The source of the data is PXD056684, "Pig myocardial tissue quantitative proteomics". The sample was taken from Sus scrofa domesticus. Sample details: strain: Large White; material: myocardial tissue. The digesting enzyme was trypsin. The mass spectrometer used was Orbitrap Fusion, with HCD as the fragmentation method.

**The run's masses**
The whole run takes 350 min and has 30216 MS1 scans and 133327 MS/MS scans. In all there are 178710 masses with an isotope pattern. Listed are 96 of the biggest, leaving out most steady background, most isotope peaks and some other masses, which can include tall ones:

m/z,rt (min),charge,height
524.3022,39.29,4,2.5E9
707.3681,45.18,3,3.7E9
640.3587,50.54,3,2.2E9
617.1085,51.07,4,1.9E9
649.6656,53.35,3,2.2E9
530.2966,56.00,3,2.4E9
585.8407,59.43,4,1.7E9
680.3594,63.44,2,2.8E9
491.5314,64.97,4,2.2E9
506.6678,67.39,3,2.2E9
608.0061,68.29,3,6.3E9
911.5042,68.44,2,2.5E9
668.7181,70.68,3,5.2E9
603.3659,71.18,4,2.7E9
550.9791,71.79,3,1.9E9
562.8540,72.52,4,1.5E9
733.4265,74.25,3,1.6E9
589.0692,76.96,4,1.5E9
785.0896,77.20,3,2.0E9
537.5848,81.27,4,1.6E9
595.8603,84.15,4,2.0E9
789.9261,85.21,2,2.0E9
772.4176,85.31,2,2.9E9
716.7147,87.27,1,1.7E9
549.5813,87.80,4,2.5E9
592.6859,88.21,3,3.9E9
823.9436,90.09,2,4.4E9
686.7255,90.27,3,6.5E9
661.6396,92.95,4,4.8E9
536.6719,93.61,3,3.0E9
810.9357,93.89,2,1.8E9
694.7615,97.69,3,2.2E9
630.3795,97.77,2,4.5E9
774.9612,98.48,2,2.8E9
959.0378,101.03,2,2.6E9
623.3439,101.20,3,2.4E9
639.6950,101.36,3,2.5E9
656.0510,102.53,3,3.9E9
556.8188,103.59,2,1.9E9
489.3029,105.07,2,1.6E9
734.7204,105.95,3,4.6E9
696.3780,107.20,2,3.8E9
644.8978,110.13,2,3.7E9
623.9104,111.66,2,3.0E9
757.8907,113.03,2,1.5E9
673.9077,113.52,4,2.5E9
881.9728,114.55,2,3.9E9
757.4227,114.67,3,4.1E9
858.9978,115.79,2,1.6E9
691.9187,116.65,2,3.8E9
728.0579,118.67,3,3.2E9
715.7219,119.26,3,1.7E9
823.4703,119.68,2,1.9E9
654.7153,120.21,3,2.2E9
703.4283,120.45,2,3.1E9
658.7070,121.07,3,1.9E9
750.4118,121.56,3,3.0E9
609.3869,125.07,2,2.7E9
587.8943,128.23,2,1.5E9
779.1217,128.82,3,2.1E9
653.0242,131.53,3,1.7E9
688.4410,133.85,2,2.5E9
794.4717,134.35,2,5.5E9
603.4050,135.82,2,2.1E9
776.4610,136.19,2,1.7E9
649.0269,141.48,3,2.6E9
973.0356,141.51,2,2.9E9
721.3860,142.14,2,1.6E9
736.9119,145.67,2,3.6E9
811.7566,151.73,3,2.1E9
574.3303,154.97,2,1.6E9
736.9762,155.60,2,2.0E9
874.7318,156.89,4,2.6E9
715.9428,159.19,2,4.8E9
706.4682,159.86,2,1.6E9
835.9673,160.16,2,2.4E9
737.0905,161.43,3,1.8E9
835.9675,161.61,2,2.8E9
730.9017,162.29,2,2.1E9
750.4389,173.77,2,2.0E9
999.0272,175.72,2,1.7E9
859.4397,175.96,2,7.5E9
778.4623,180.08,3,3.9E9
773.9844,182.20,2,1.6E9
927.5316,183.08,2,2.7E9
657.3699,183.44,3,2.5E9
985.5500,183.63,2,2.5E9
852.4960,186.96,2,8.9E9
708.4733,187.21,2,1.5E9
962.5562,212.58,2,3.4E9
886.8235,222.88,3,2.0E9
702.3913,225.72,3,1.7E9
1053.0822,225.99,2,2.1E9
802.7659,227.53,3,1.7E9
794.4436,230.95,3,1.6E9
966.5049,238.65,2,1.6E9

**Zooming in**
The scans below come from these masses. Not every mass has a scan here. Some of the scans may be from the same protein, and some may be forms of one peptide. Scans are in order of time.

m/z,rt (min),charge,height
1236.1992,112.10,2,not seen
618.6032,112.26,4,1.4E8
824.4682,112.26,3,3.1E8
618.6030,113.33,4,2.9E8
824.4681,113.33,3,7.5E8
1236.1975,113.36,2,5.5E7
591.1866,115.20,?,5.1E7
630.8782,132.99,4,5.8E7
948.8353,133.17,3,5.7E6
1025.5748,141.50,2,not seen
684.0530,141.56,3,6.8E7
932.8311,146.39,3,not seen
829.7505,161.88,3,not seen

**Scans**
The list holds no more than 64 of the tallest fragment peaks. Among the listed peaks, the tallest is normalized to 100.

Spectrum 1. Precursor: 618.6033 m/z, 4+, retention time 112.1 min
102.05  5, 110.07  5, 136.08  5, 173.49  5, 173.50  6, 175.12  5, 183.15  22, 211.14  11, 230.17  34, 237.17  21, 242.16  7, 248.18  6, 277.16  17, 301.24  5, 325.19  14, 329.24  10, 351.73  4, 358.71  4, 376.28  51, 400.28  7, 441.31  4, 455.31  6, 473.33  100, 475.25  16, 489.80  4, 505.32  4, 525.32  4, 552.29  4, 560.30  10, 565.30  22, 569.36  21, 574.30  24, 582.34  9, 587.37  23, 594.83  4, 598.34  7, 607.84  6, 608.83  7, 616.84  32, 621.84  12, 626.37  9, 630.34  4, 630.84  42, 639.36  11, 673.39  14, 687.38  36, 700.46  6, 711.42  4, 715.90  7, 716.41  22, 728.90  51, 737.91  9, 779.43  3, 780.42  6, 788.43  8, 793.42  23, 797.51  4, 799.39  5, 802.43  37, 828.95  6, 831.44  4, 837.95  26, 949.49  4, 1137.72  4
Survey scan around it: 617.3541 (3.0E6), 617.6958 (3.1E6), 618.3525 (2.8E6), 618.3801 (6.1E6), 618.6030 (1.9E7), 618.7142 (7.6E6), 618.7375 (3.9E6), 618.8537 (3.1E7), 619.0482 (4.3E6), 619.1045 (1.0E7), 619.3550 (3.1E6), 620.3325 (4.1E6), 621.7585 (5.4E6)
What each peak is:
* 473.33 = y2
* 376.28 = y1
* 728.90 = b11-H2O^2+
* 630.84 = b9^2+
* 802.43 = b12^2+
* 687.38 = b10^2+
* 230.17 = whole tag
* 837.95 = b13^2+
* 574.30 = b8^2+
* 793.42 = b12-H2O^2+
* 587.37 = y3
* 183.15 = int. PL-CO
* 565.30 = b8-H2O^2+
* 569.36 = y3-H2O
* 237.17 = y2^2+
* 475.25 = b6^2+
* 325.19 = int. PLN
* 621.84 = b9-H2O^2+
* 211.14 = int. PL
* 329.24 = b1
* 737.91 = b11^2+
* 626.37 = b4
* 400.28 = b2
* 700.46 = y4
* 828.95 = b13-H2O^2+
* 102.05 = imm E
* 301.24 = a1
* 110.07 = imm H
* 949.49 = b6
* 797.51 = y5
Candidate: (+229.16)-VAPEEH(+57.02)PTLLTEAPLNPK(+229.16)
P(correct): 0.70
Lower-ranked matches: anything else - 0.30

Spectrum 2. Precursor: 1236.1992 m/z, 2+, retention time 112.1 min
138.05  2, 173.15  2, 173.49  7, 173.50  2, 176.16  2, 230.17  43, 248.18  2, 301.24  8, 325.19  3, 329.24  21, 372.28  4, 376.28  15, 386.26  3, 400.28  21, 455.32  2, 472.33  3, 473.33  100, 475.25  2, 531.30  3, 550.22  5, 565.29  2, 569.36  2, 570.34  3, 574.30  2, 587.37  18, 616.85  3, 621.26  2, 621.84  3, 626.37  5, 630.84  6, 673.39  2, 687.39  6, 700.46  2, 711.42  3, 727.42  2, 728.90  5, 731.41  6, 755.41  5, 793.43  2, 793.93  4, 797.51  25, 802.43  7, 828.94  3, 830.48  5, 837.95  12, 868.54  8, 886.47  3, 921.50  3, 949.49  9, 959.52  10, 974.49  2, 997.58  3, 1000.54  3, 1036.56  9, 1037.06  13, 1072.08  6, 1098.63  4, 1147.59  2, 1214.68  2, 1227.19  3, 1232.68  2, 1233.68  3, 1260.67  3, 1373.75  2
What each peak is:
* 473.33 = y2
* 230.17 = whole tag
* 797.51 = y5
* 329.24 = b1
* 400.28 = b2
* 587.37 = y3
* 376.28 = y1
* 1037.06 = y16^2+ 13C
* 837.95 = b13^2+
* 1036.56 = y16^2+
* 949.49 = b6
* 868.54 = y6
* 301.24 = a1
* 802.43 = b12^2+
* 1072.08 = y17^2+
* 630.84 = b9^2+
* 687.39 = b10^2+
* 626.37 = b4
* 755.41 = b5
* 550.22 = int. PEEH(+57.02)
* 728.90 = b11-H2O^2+
* 1098.63 = y8
* 372.28 = a2
* 793.93 = b12-H2O^2+ 13C
* 828.94 = b13-H2O^2+
* 570.34 = y3-NH3
* 325.19 = int. PLN
* 1233.68 = a9 13C
* 921.50 = a6
* 1227.19 = precursor-H2O^2+
* 1260.67 = b9
* 886.47 = b14^2+
* 997.58 = y7
* 621.84 = b9-H2O^2+
* 1232.68 = a9
* 1373.75 = b10
* 793.43 = b12-H2O^2+
* 727.42 = a5
* 700.46 = y4
* 569.36 = y3-H2O
* 1147.59 = b8
* 455.32 = y2-H2O
Candidate: (+229.16)-VAPEEH(+57.02)PTLLTEAPLNPK(+229.16)
P(correct): 0.75
Lower-ranked matches: anything else - 0.25

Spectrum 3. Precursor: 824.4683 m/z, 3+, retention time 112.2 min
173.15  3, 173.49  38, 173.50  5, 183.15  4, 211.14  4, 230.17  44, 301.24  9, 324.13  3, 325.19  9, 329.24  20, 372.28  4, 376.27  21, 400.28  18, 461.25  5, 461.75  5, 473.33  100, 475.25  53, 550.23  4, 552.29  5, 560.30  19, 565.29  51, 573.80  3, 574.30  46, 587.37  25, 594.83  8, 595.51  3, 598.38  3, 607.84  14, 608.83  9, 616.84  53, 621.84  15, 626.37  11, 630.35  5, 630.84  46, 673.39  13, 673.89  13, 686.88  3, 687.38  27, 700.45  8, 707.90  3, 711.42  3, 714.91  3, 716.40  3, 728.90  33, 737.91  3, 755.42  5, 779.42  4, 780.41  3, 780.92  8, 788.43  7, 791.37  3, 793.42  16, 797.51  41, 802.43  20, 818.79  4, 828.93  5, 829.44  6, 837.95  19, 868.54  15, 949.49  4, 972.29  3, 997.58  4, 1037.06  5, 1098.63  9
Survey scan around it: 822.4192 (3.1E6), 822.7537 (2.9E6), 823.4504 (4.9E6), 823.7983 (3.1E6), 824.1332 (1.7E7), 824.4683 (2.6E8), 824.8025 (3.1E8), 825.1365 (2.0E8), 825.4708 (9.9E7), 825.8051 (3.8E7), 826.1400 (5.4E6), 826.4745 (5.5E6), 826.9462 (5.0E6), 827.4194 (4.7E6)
What each peak is:
* 473.33 = y2
* 475.25 = b6^2+
* 565.29 = b8-H2O^2+
* 574.30 = b8^2+
* 630.84 = b9^2+
* 230.17 = whole tag
* 797.51 = y5
* 728.90 = b11-H2O^2+
* 687.38 = b10^2+
* 587.37 = y3
* 376.27 = y1
* 802.43 = b12^2+
* 329.24 = b1
* 837.95 = b13^2+
* 400.28 = b2
* 793.42 = b12-H2O^2+
* 868.54 = y6
* 621.84 = b9-H2O^2+
* 626.37 = b4
* 325.19 = int. PLN
* 301.24 = a1
* 1098.63 = y8
* 700.45 = y4
* 829.44 = b13-H2O^2+ 13C
* 828.93 = b13-H2O^2+
* 755.42 = b5
* 818.79 = precursor-NH3^3+
* 550.23 = int. PEEH(+57.02)
* 183.15 = int. PL-CO
* 211.14 = int. PL
* 949.49 = b6
* 372.28 = a2
* 997.58 = y7
* 598.38 = a4
* 324.13 = int. EH(+57.02)
* 737.91 = b11^2+
Candidate: (+229.16)-VAPEEH(+57.02)PTLLTEAPLNPK(+229.16)
P(correct): 0.90

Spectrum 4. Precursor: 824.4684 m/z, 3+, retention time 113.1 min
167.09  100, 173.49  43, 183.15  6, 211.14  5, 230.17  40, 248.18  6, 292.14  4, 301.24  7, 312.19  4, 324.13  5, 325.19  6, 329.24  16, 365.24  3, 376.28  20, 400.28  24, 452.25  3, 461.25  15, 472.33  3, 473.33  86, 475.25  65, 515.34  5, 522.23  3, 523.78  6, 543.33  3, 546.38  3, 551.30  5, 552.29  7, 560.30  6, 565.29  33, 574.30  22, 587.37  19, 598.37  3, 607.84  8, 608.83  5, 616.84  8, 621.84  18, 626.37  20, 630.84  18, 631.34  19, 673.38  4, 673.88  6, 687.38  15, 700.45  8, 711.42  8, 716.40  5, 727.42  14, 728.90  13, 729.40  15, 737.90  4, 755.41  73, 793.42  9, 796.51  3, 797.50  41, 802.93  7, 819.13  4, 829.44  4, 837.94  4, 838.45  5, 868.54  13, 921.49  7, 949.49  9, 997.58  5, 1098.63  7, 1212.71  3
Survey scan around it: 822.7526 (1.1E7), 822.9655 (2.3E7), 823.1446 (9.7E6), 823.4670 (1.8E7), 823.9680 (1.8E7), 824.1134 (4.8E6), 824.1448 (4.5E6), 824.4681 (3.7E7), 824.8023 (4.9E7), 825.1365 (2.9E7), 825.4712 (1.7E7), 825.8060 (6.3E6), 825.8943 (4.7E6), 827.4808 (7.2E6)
Same precursor as scan 3. Recurring here: that scan's y1, y2, y3, y4, y5, y6, y7 and y8.
What each peak is:
* 473.33 = y2
* 755.41 = b5
* 475.25 = b6^2+
* 797.50 = y5
* 230.17 = whole tag
* 565.29 = b8-H2O^2+
* 400.28 = b2
* 574.30 = b8^2+
* 376.28 = y1
* 626.37 = b4
* 631.34 = b9^2+ 13C
* 587.37 = y3
* 621.84 = b9-H2O^2+
* 630.84 = b9^2+
* 329.24 = b1
* 729.40 = b11-H2O^2+ 13C
* 687.38 = b10^2+
* 727.42 = a5
* 728.90 = b11-H2O^2+
* 868.54 = y6
* 793.42 = b12-H2O^2+
* 949.49 = b6
* 700.45 = y4
* 301.24 = a1
* 921.49 = a6
* 1098.63 = y8
* 523.78 = b7^2+
* 325.19 = int. PLN
* 183.15 = int. PL-CO
* 324.13 = int. EH(+57.02)
* 838.45 = b13^2+ 13C
* 997.58 = y7
* 211.14 = int. PL
* 737.90 = b11^2+
* 312.19 = int. PTL
* 837.94 = b13^2+
* 292.14 = int. H(+57.02)P
* 522.23 = int. EH(+57.02)PT
* 598.37 = a4
Candidate: (+229.16)-VAPEEH(+57.02)PTLLTEAPLNPK(+229.16)
P(correct): 0.90

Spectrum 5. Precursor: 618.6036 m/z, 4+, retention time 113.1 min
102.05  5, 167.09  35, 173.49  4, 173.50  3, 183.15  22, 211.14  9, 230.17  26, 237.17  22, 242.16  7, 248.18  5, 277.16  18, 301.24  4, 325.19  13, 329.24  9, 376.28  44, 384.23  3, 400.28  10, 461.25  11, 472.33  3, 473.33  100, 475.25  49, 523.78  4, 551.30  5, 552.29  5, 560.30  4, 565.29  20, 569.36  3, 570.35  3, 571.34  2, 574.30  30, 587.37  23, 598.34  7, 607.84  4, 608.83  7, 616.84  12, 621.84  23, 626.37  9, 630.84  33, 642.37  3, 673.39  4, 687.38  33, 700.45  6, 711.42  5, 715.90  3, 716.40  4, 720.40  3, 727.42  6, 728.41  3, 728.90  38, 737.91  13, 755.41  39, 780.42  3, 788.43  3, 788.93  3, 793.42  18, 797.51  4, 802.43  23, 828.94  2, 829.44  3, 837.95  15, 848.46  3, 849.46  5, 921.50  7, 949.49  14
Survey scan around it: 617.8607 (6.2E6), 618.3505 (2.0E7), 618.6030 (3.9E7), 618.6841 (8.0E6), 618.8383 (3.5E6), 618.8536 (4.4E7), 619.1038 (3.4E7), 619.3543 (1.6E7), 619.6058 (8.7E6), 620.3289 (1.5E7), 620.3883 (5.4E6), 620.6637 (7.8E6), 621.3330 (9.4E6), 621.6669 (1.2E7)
Same neutral mass as scan 4, at another charge and at about the same time. Recurring here: that scan's b10^2+, b11^2+, b13^2+, y1, y2, y3, y4 and y5.
What each peak is:
* 473.33 = y2
* 475.25 = b6^2+
* 376.28 = y1
* 755.41 = b5
* 728.90 = b11-H2O^2+
* 630.84 = b9^2+
* 687.38 = b10^2+
* 574.30 = b8^2+
* 230.17 = whole tag
* 621.84 = b9-H2O^2+
* 587.37 = y3
* 802.43 = b12^2+
* 237.17 = y2^2+
* 183.15 = int. PL-CO
* 565.29 = b8-H2O^2+
* 793.42 = b12-H2O^2+
* 837.95 = b13^2+
* 949.49 = b6
* 325.19 = int. PLN
* 737.91 = b11^2+
* 400.28 = b2
* 211.14 = int. PL
* 626.37 = b4
* 329.24 = b1
* 921.50 = a6
* 700.45 = y4
* 727.42 = a5
* 102.05 = imm E
* 797.51 = y5
* 301.24 = a1
* 523.78 = b7^2+
* 829.44 = b13-H2O^2+ 13C
* 570.35 = y3-NH3
* 569.36 = y3-H2O
* 828.94 = b13-H2O^2+
Candidate: (+229.16)-VAPEEH(+57.02)PTLLTEAPLNPK(+229.16)
P(correct): 0.75
Lower-ranked matches: anything else - 0.25

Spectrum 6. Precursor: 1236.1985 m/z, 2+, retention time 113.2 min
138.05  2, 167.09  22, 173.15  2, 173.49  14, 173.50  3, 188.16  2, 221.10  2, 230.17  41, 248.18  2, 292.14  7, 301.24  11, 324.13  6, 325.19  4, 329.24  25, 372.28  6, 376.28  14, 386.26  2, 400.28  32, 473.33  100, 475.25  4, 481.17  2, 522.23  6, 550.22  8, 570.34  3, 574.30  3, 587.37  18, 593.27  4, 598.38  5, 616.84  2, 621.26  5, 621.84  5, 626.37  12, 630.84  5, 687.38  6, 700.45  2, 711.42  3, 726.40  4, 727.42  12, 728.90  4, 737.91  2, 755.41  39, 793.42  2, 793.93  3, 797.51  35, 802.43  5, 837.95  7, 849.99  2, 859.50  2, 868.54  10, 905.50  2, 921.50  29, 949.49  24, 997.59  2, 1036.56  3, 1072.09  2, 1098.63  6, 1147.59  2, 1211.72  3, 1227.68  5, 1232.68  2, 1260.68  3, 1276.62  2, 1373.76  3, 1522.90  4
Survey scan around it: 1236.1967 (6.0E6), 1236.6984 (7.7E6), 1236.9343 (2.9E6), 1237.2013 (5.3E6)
The same neutral mass as scan 3, in a different charge state. The peaks in common include scan 3's y1, y2, y3, y4, y5, y6, y7 and y8.
What each peak is:
* 473.33 = y2
* 230.17 = whole tag
* 755.41 = b5
* 797.51 = y5
* 400.28 = b2
* 921.50 = a6
* 329.24 = b1
* 949.49 = b6
* 587.37 = y3
* 376.28 = y1
* 727.42 = a5
* 626.37 = b4
* 301.24 = a1
* 868.54 = y6
* 550.22 = int. PEEH(+57.02)
* 292.14 = int. H(+57.02)P
* 837.95 = b13^2+
* 372.28 = a2
* 687.38 = b10^2+
* 1098.63 = y8
* 522.23 = int. EH(+57.02)PT
* 324.13 = int. EH(+57.02)
* 630.84 = b9^2+
* 598.38 = a4
* 802.43 = b12^2+
* 1227.68 = precursor-NH3^2+
* 621.84 = b9-H2O^2+
* 1522.90 = y12
* 325.19 = int. PLN
* 728.90 = b11-H2O^2+
* 1036.56 = y16^2+
* 1260.68 = b9
* 793.93 = b12-H2O^2+ 13C
* 1211.72 = y9
* 570.34 = y3-NH3
* 1373.76 = b10
* 737.91 = b11^2+
* 849.99 = y13-H2O^2+
* 1072.09 = y17^2+
* 793.42 = b12-H2O^2+
* 997.59 = y7
* 1147.59 = b8
* 1232.68 = a9
* 700.45 = y4
Candidate: (+229.16)-VAPEEH(+57.02)PTLLTEAPLNPK(+229.16)
P(correct): 0.90

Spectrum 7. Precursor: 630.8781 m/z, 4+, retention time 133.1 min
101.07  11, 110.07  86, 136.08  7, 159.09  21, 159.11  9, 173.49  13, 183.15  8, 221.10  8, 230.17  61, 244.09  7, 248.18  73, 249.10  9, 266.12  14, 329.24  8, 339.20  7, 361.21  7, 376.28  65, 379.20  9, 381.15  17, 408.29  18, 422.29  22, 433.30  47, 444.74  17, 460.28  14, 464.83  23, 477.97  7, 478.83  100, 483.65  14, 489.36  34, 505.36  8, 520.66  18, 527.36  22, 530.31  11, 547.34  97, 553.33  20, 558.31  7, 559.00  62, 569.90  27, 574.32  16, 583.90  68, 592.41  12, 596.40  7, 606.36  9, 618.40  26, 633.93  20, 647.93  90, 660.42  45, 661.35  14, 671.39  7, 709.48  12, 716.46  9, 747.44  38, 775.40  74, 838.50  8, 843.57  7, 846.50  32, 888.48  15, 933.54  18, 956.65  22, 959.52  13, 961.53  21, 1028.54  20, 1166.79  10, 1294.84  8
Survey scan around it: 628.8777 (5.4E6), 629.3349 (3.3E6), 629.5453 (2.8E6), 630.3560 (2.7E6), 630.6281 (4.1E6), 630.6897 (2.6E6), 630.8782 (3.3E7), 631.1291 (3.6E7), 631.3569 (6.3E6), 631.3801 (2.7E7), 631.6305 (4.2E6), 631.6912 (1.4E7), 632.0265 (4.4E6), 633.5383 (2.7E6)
What each peak is:
* 775.40 = b4
* 376.28 = y1
* 230.17 = whole tag
* 489.36 = y2
* 444.74 = b5^2+
* 888.48 = b5
* 379.20 = b4-H2O^2+
* 361.21 = b1
Candidate: (+229.16)-MQ(+0.98)REIVALAPSTM(+15.99)K(+229.16)IK(+229.16)
P(correct): 0.15
Lower-ranked matches: (+229.16)-MQR(+0.98)EIVALAPSTM(+15.99)K(+229.16)IK(+229.16) - 0.15; anything else - 0.70

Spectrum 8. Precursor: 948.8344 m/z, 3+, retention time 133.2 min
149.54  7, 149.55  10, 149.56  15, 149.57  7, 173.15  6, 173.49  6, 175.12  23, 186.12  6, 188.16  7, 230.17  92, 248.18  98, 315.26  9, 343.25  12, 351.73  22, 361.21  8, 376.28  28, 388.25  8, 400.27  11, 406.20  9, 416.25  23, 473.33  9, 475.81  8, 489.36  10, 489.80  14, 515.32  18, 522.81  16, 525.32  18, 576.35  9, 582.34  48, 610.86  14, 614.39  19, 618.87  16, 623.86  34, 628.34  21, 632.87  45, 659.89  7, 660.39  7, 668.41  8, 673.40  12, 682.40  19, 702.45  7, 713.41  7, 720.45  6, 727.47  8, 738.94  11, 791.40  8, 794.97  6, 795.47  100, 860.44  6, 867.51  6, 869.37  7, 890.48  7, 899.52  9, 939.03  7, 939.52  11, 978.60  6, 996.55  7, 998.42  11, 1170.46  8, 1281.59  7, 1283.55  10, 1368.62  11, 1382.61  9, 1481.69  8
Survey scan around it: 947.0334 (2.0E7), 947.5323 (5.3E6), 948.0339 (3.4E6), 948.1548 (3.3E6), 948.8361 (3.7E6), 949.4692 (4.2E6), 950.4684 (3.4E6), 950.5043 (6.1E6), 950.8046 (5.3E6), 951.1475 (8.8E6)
What each peak is:
* 230.17 = whole tag
* 582.34 = b6^2+
* 632.87 = b7^2+
* 623.86 = b7-H2O^2+
* 175.12 = y1
* 351.73 = b2^2+
* 628.34 = y6
* 682.40 = b8^2+
* 525.32 = b5^2+
* 489.80 = b4^2+
* 673.40 = b8-H2O^2+
* 738.94 = b9^2+
* 1368.62 = y13
* 791.40 = y7
* 1481.69 = y14
* 702.45 = b2
* 1281.59 = y12
* 978.60 = b4
Candidate: (+229.16)-K(+229.16)DLYANTVLSGGSTM(+57.02)YPGIADR
P(correct): 0.70
Lower-ranked matches: anything else - 0.30

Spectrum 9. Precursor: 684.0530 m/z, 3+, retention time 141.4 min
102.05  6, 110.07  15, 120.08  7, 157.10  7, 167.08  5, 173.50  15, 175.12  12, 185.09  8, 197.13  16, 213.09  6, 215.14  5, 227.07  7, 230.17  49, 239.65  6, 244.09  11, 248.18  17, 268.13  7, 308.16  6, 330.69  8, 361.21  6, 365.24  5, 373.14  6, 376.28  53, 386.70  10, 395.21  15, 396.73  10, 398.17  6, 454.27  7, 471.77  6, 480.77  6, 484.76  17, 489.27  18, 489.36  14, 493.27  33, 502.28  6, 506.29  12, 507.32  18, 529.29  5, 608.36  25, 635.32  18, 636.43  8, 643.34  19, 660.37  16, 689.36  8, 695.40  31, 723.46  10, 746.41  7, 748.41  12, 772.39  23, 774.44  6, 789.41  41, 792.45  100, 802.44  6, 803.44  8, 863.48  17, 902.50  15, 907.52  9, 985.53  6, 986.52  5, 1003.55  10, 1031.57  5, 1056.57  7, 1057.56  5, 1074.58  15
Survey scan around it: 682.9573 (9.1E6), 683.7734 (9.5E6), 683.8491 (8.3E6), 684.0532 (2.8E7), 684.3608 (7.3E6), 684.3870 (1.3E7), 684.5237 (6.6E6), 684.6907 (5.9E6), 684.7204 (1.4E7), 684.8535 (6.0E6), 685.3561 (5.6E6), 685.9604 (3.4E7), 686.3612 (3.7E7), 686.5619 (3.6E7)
What each peak is:
* 792.45 = y5
* 376.28 = y1
* 230.17 = whole tag
* 493.27 = b6-H2O^2+
* 695.40 = y4
* 608.36 = y3
* 507.32 = y2
* 863.48 = y6
* 1074.58 = b7
* 1003.55 = b6
* 396.73 = y5^2+
* 1056.57 = b7-H2O
* 502.28 = b6^2+
* 102.05 = imm E
* 774.44 = y5-H2O
* 985.53 = b6-H2O
* 529.29 = b7-NH3^2+
* 986.52 = b6-NH3
* 1057.56 = b7-NH3
Candidate: (+229.16)-M(+15.99)Q(+0.98)REIVALAPSTMK(+229.16)
P(correct): 0.95

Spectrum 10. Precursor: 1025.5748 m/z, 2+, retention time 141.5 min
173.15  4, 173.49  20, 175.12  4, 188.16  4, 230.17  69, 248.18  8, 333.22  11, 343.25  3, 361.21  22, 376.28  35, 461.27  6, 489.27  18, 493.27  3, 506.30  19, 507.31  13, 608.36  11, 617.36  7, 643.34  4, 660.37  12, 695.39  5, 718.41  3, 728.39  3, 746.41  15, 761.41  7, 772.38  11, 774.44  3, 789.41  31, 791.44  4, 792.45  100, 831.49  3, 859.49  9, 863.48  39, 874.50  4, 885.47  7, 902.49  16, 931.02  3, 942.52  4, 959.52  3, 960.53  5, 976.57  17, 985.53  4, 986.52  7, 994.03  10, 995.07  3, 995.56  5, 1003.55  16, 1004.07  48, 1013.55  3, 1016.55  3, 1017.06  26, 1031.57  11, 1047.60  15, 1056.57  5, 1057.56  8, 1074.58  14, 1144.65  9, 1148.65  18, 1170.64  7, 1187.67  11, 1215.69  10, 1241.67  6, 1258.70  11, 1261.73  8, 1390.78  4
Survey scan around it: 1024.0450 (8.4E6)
Same neutral mass as scan 9, in a different charge state and at about the same time. Recurring here: that scan's b6, b7, y1, y2, y3, y4, y5 and y6.
What each peak is:
* 792.45 = y5
* 230.17 = whole tag
* 863.48 = y6
* 376.28 = y1
* 1017.06 = precursor-NH3^2+
* 976.57 = y7
* 1003.55 = b6
* 1047.60 = y8
* 1074.58 = b7
* 507.31 = y2
* 1187.67 = b8
* 608.36 = y3
* 1258.70 = b9
* 1057.56 = b7-NH3
* 986.52 = b6-NH3
* 1170.64 = b8-NH3
* 1241.67 = b9-NH3
* 1056.57 = b7-H2O
* 695.39 = y4
* 985.53 = b6-H2O
* 774.44 = y5-H2O
Candidate: (+229.16)-M(+15.99)Q(+0.98)REIVALAPSTMK(+229.16)
P(correct): 0.90

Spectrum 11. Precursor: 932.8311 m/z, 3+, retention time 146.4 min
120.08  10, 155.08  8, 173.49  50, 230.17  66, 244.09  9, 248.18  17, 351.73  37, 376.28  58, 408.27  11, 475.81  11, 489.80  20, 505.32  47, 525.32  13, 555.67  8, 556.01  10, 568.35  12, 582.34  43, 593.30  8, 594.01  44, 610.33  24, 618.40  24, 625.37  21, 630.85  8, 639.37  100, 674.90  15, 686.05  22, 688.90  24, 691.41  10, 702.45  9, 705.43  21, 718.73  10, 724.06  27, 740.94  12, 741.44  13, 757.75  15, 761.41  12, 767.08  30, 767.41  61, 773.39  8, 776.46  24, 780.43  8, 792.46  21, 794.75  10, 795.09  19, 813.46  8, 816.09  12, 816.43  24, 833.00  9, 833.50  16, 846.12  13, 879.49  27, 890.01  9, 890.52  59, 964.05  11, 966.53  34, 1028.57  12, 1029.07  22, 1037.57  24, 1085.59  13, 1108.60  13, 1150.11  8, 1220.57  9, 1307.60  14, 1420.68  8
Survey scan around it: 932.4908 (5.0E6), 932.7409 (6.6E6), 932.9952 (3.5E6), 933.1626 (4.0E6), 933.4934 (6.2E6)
What each peak is:
* 639.37 = b7^2+
* 230.17 = whole tag
* 582.34 = b6^2+
* 351.73 = b2^2+
* 688.90 = b8^2+
* 610.33 = y6
* 489.80 = b4^2+
* 1307.60 = y13
* 525.32 = b5^2+
* 408.27 = b3^2+
* 1220.57 = y12
* 702.45 = b2
* 1420.68 = y14
* 593.30 = y6-NH3
* 630.85 = b7-NH3^2+
* 773.39 = y7
Candidate: (+229.16)-K(+229.16)DLYANNVLSGGTTMYPGIAD(-18.01)R
P(correct): 0.80
Lower-ranked matches: anything else - 0.20

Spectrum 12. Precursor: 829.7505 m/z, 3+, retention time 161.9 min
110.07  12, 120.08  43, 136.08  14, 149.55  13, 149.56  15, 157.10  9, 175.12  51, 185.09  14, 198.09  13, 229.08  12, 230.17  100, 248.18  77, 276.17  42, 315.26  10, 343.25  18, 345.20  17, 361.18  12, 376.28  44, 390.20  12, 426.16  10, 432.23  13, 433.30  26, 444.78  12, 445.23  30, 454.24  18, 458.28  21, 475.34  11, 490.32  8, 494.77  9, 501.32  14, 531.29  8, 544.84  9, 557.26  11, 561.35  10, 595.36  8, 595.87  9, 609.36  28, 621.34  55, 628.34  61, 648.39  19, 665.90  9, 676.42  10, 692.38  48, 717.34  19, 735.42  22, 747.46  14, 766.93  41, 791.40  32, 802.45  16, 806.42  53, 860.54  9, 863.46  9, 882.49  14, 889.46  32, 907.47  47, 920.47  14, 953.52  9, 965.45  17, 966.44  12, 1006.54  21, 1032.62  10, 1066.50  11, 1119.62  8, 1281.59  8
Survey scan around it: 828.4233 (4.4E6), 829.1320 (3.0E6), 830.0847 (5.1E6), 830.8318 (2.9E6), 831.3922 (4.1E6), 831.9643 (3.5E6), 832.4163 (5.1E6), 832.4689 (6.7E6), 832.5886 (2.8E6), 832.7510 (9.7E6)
What each peak is:
* 230.17 = whole tag
* 628.34 = y6
* 621.34 = b3
* 806.42 = b5
* 175.12 = y1
* 692.38 = b4
* 907.47 = b6
* 889.46 = b6-H2O
* 791.40 = y7
* 1006.54 = b7
* 458.28 = b2
* 345.20 = b1
* 136.08 = imm Y
* 361.18 = y3
* 531.29 = y5
* 1119.62 = b8
* 1281.59 = y12
Candidate: (+229.16)-DLYANTVLSGGSTM(+57.02)YPGIADR
P(correct): 0.70
Lower-ranked matches: anything else - 0.30

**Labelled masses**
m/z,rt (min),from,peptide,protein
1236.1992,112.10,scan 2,(+229.16)-VAPEEH(+57.02)PTLLTEAPLNPK(+229.16) (uncertain),"ACTA1, if the peptide is right"
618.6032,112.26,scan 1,(+229.16)-VAPEEH(+57.02)PTLLTEAPLNPK(+229.16) (uncertain),"ACTA1, if the peptide is right"
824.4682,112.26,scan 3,(+229.16)-VAPEEH(+57.02)PTLLTEAPLNPK(+229.16),ACTA1
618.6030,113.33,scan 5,(+229.16)-VAPEEH(+57.02)PTLLTEAPLNPK(+229.16) (uncertain),"ACTA1, if the peptide is right"
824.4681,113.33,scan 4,(+229.16)-VAPEEH(+57.02)PTLLTEAPLNPK(+229.16),ACTA1
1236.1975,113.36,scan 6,(+229.16)-VAPEEH(+57.02)PTLLTEAPLNPK(+229.16),ACTA1
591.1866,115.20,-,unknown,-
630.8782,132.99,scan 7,(+229.16)-MQ(+0.98)REIVALAPSTM(+15.99)K(+229.16)IK(+229.16) (only a guess),"a variant or close relative of ACTA1, if the peptide is right"
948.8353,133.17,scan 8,(+229.16)-K(+229.16)DLYANTVLSGGSTM(+57.02)YPGIADR (uncertain),"a variant or close relative of ACTA1, if the peptide is right"
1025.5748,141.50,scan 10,(+229.16)-M(+15.99)Q(+0.98)REIVALAPSTMK(+229.16),a variant or close relative of ACTA1
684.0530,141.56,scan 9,(+229.16)-M(+15.99)Q(+0.98)REIVALAPSTMK(+229.16),a variant or close relative of ACTA1
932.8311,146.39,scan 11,(+229.16)-K(+229.16)DLYANNVLSGGTTMYPGIAD(-18.01)R (uncertain),"a variant or close relative of ACTA1, if the peptide is right"
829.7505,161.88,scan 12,(+229.16)-DLYANTVLSGGSTM(+57.02)YPGIADR (uncertain),"a variant or close relative of ACTA1, if the peptide is right"

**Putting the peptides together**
- Scans 3, 4, 6, 9 and 10: 2 peptides of Actin, alpha skeletal muscle (ACTA1, P68137) or of its close relatives. Scans 1, 2, 5, 7, 8, 11 and 12 may belong here too.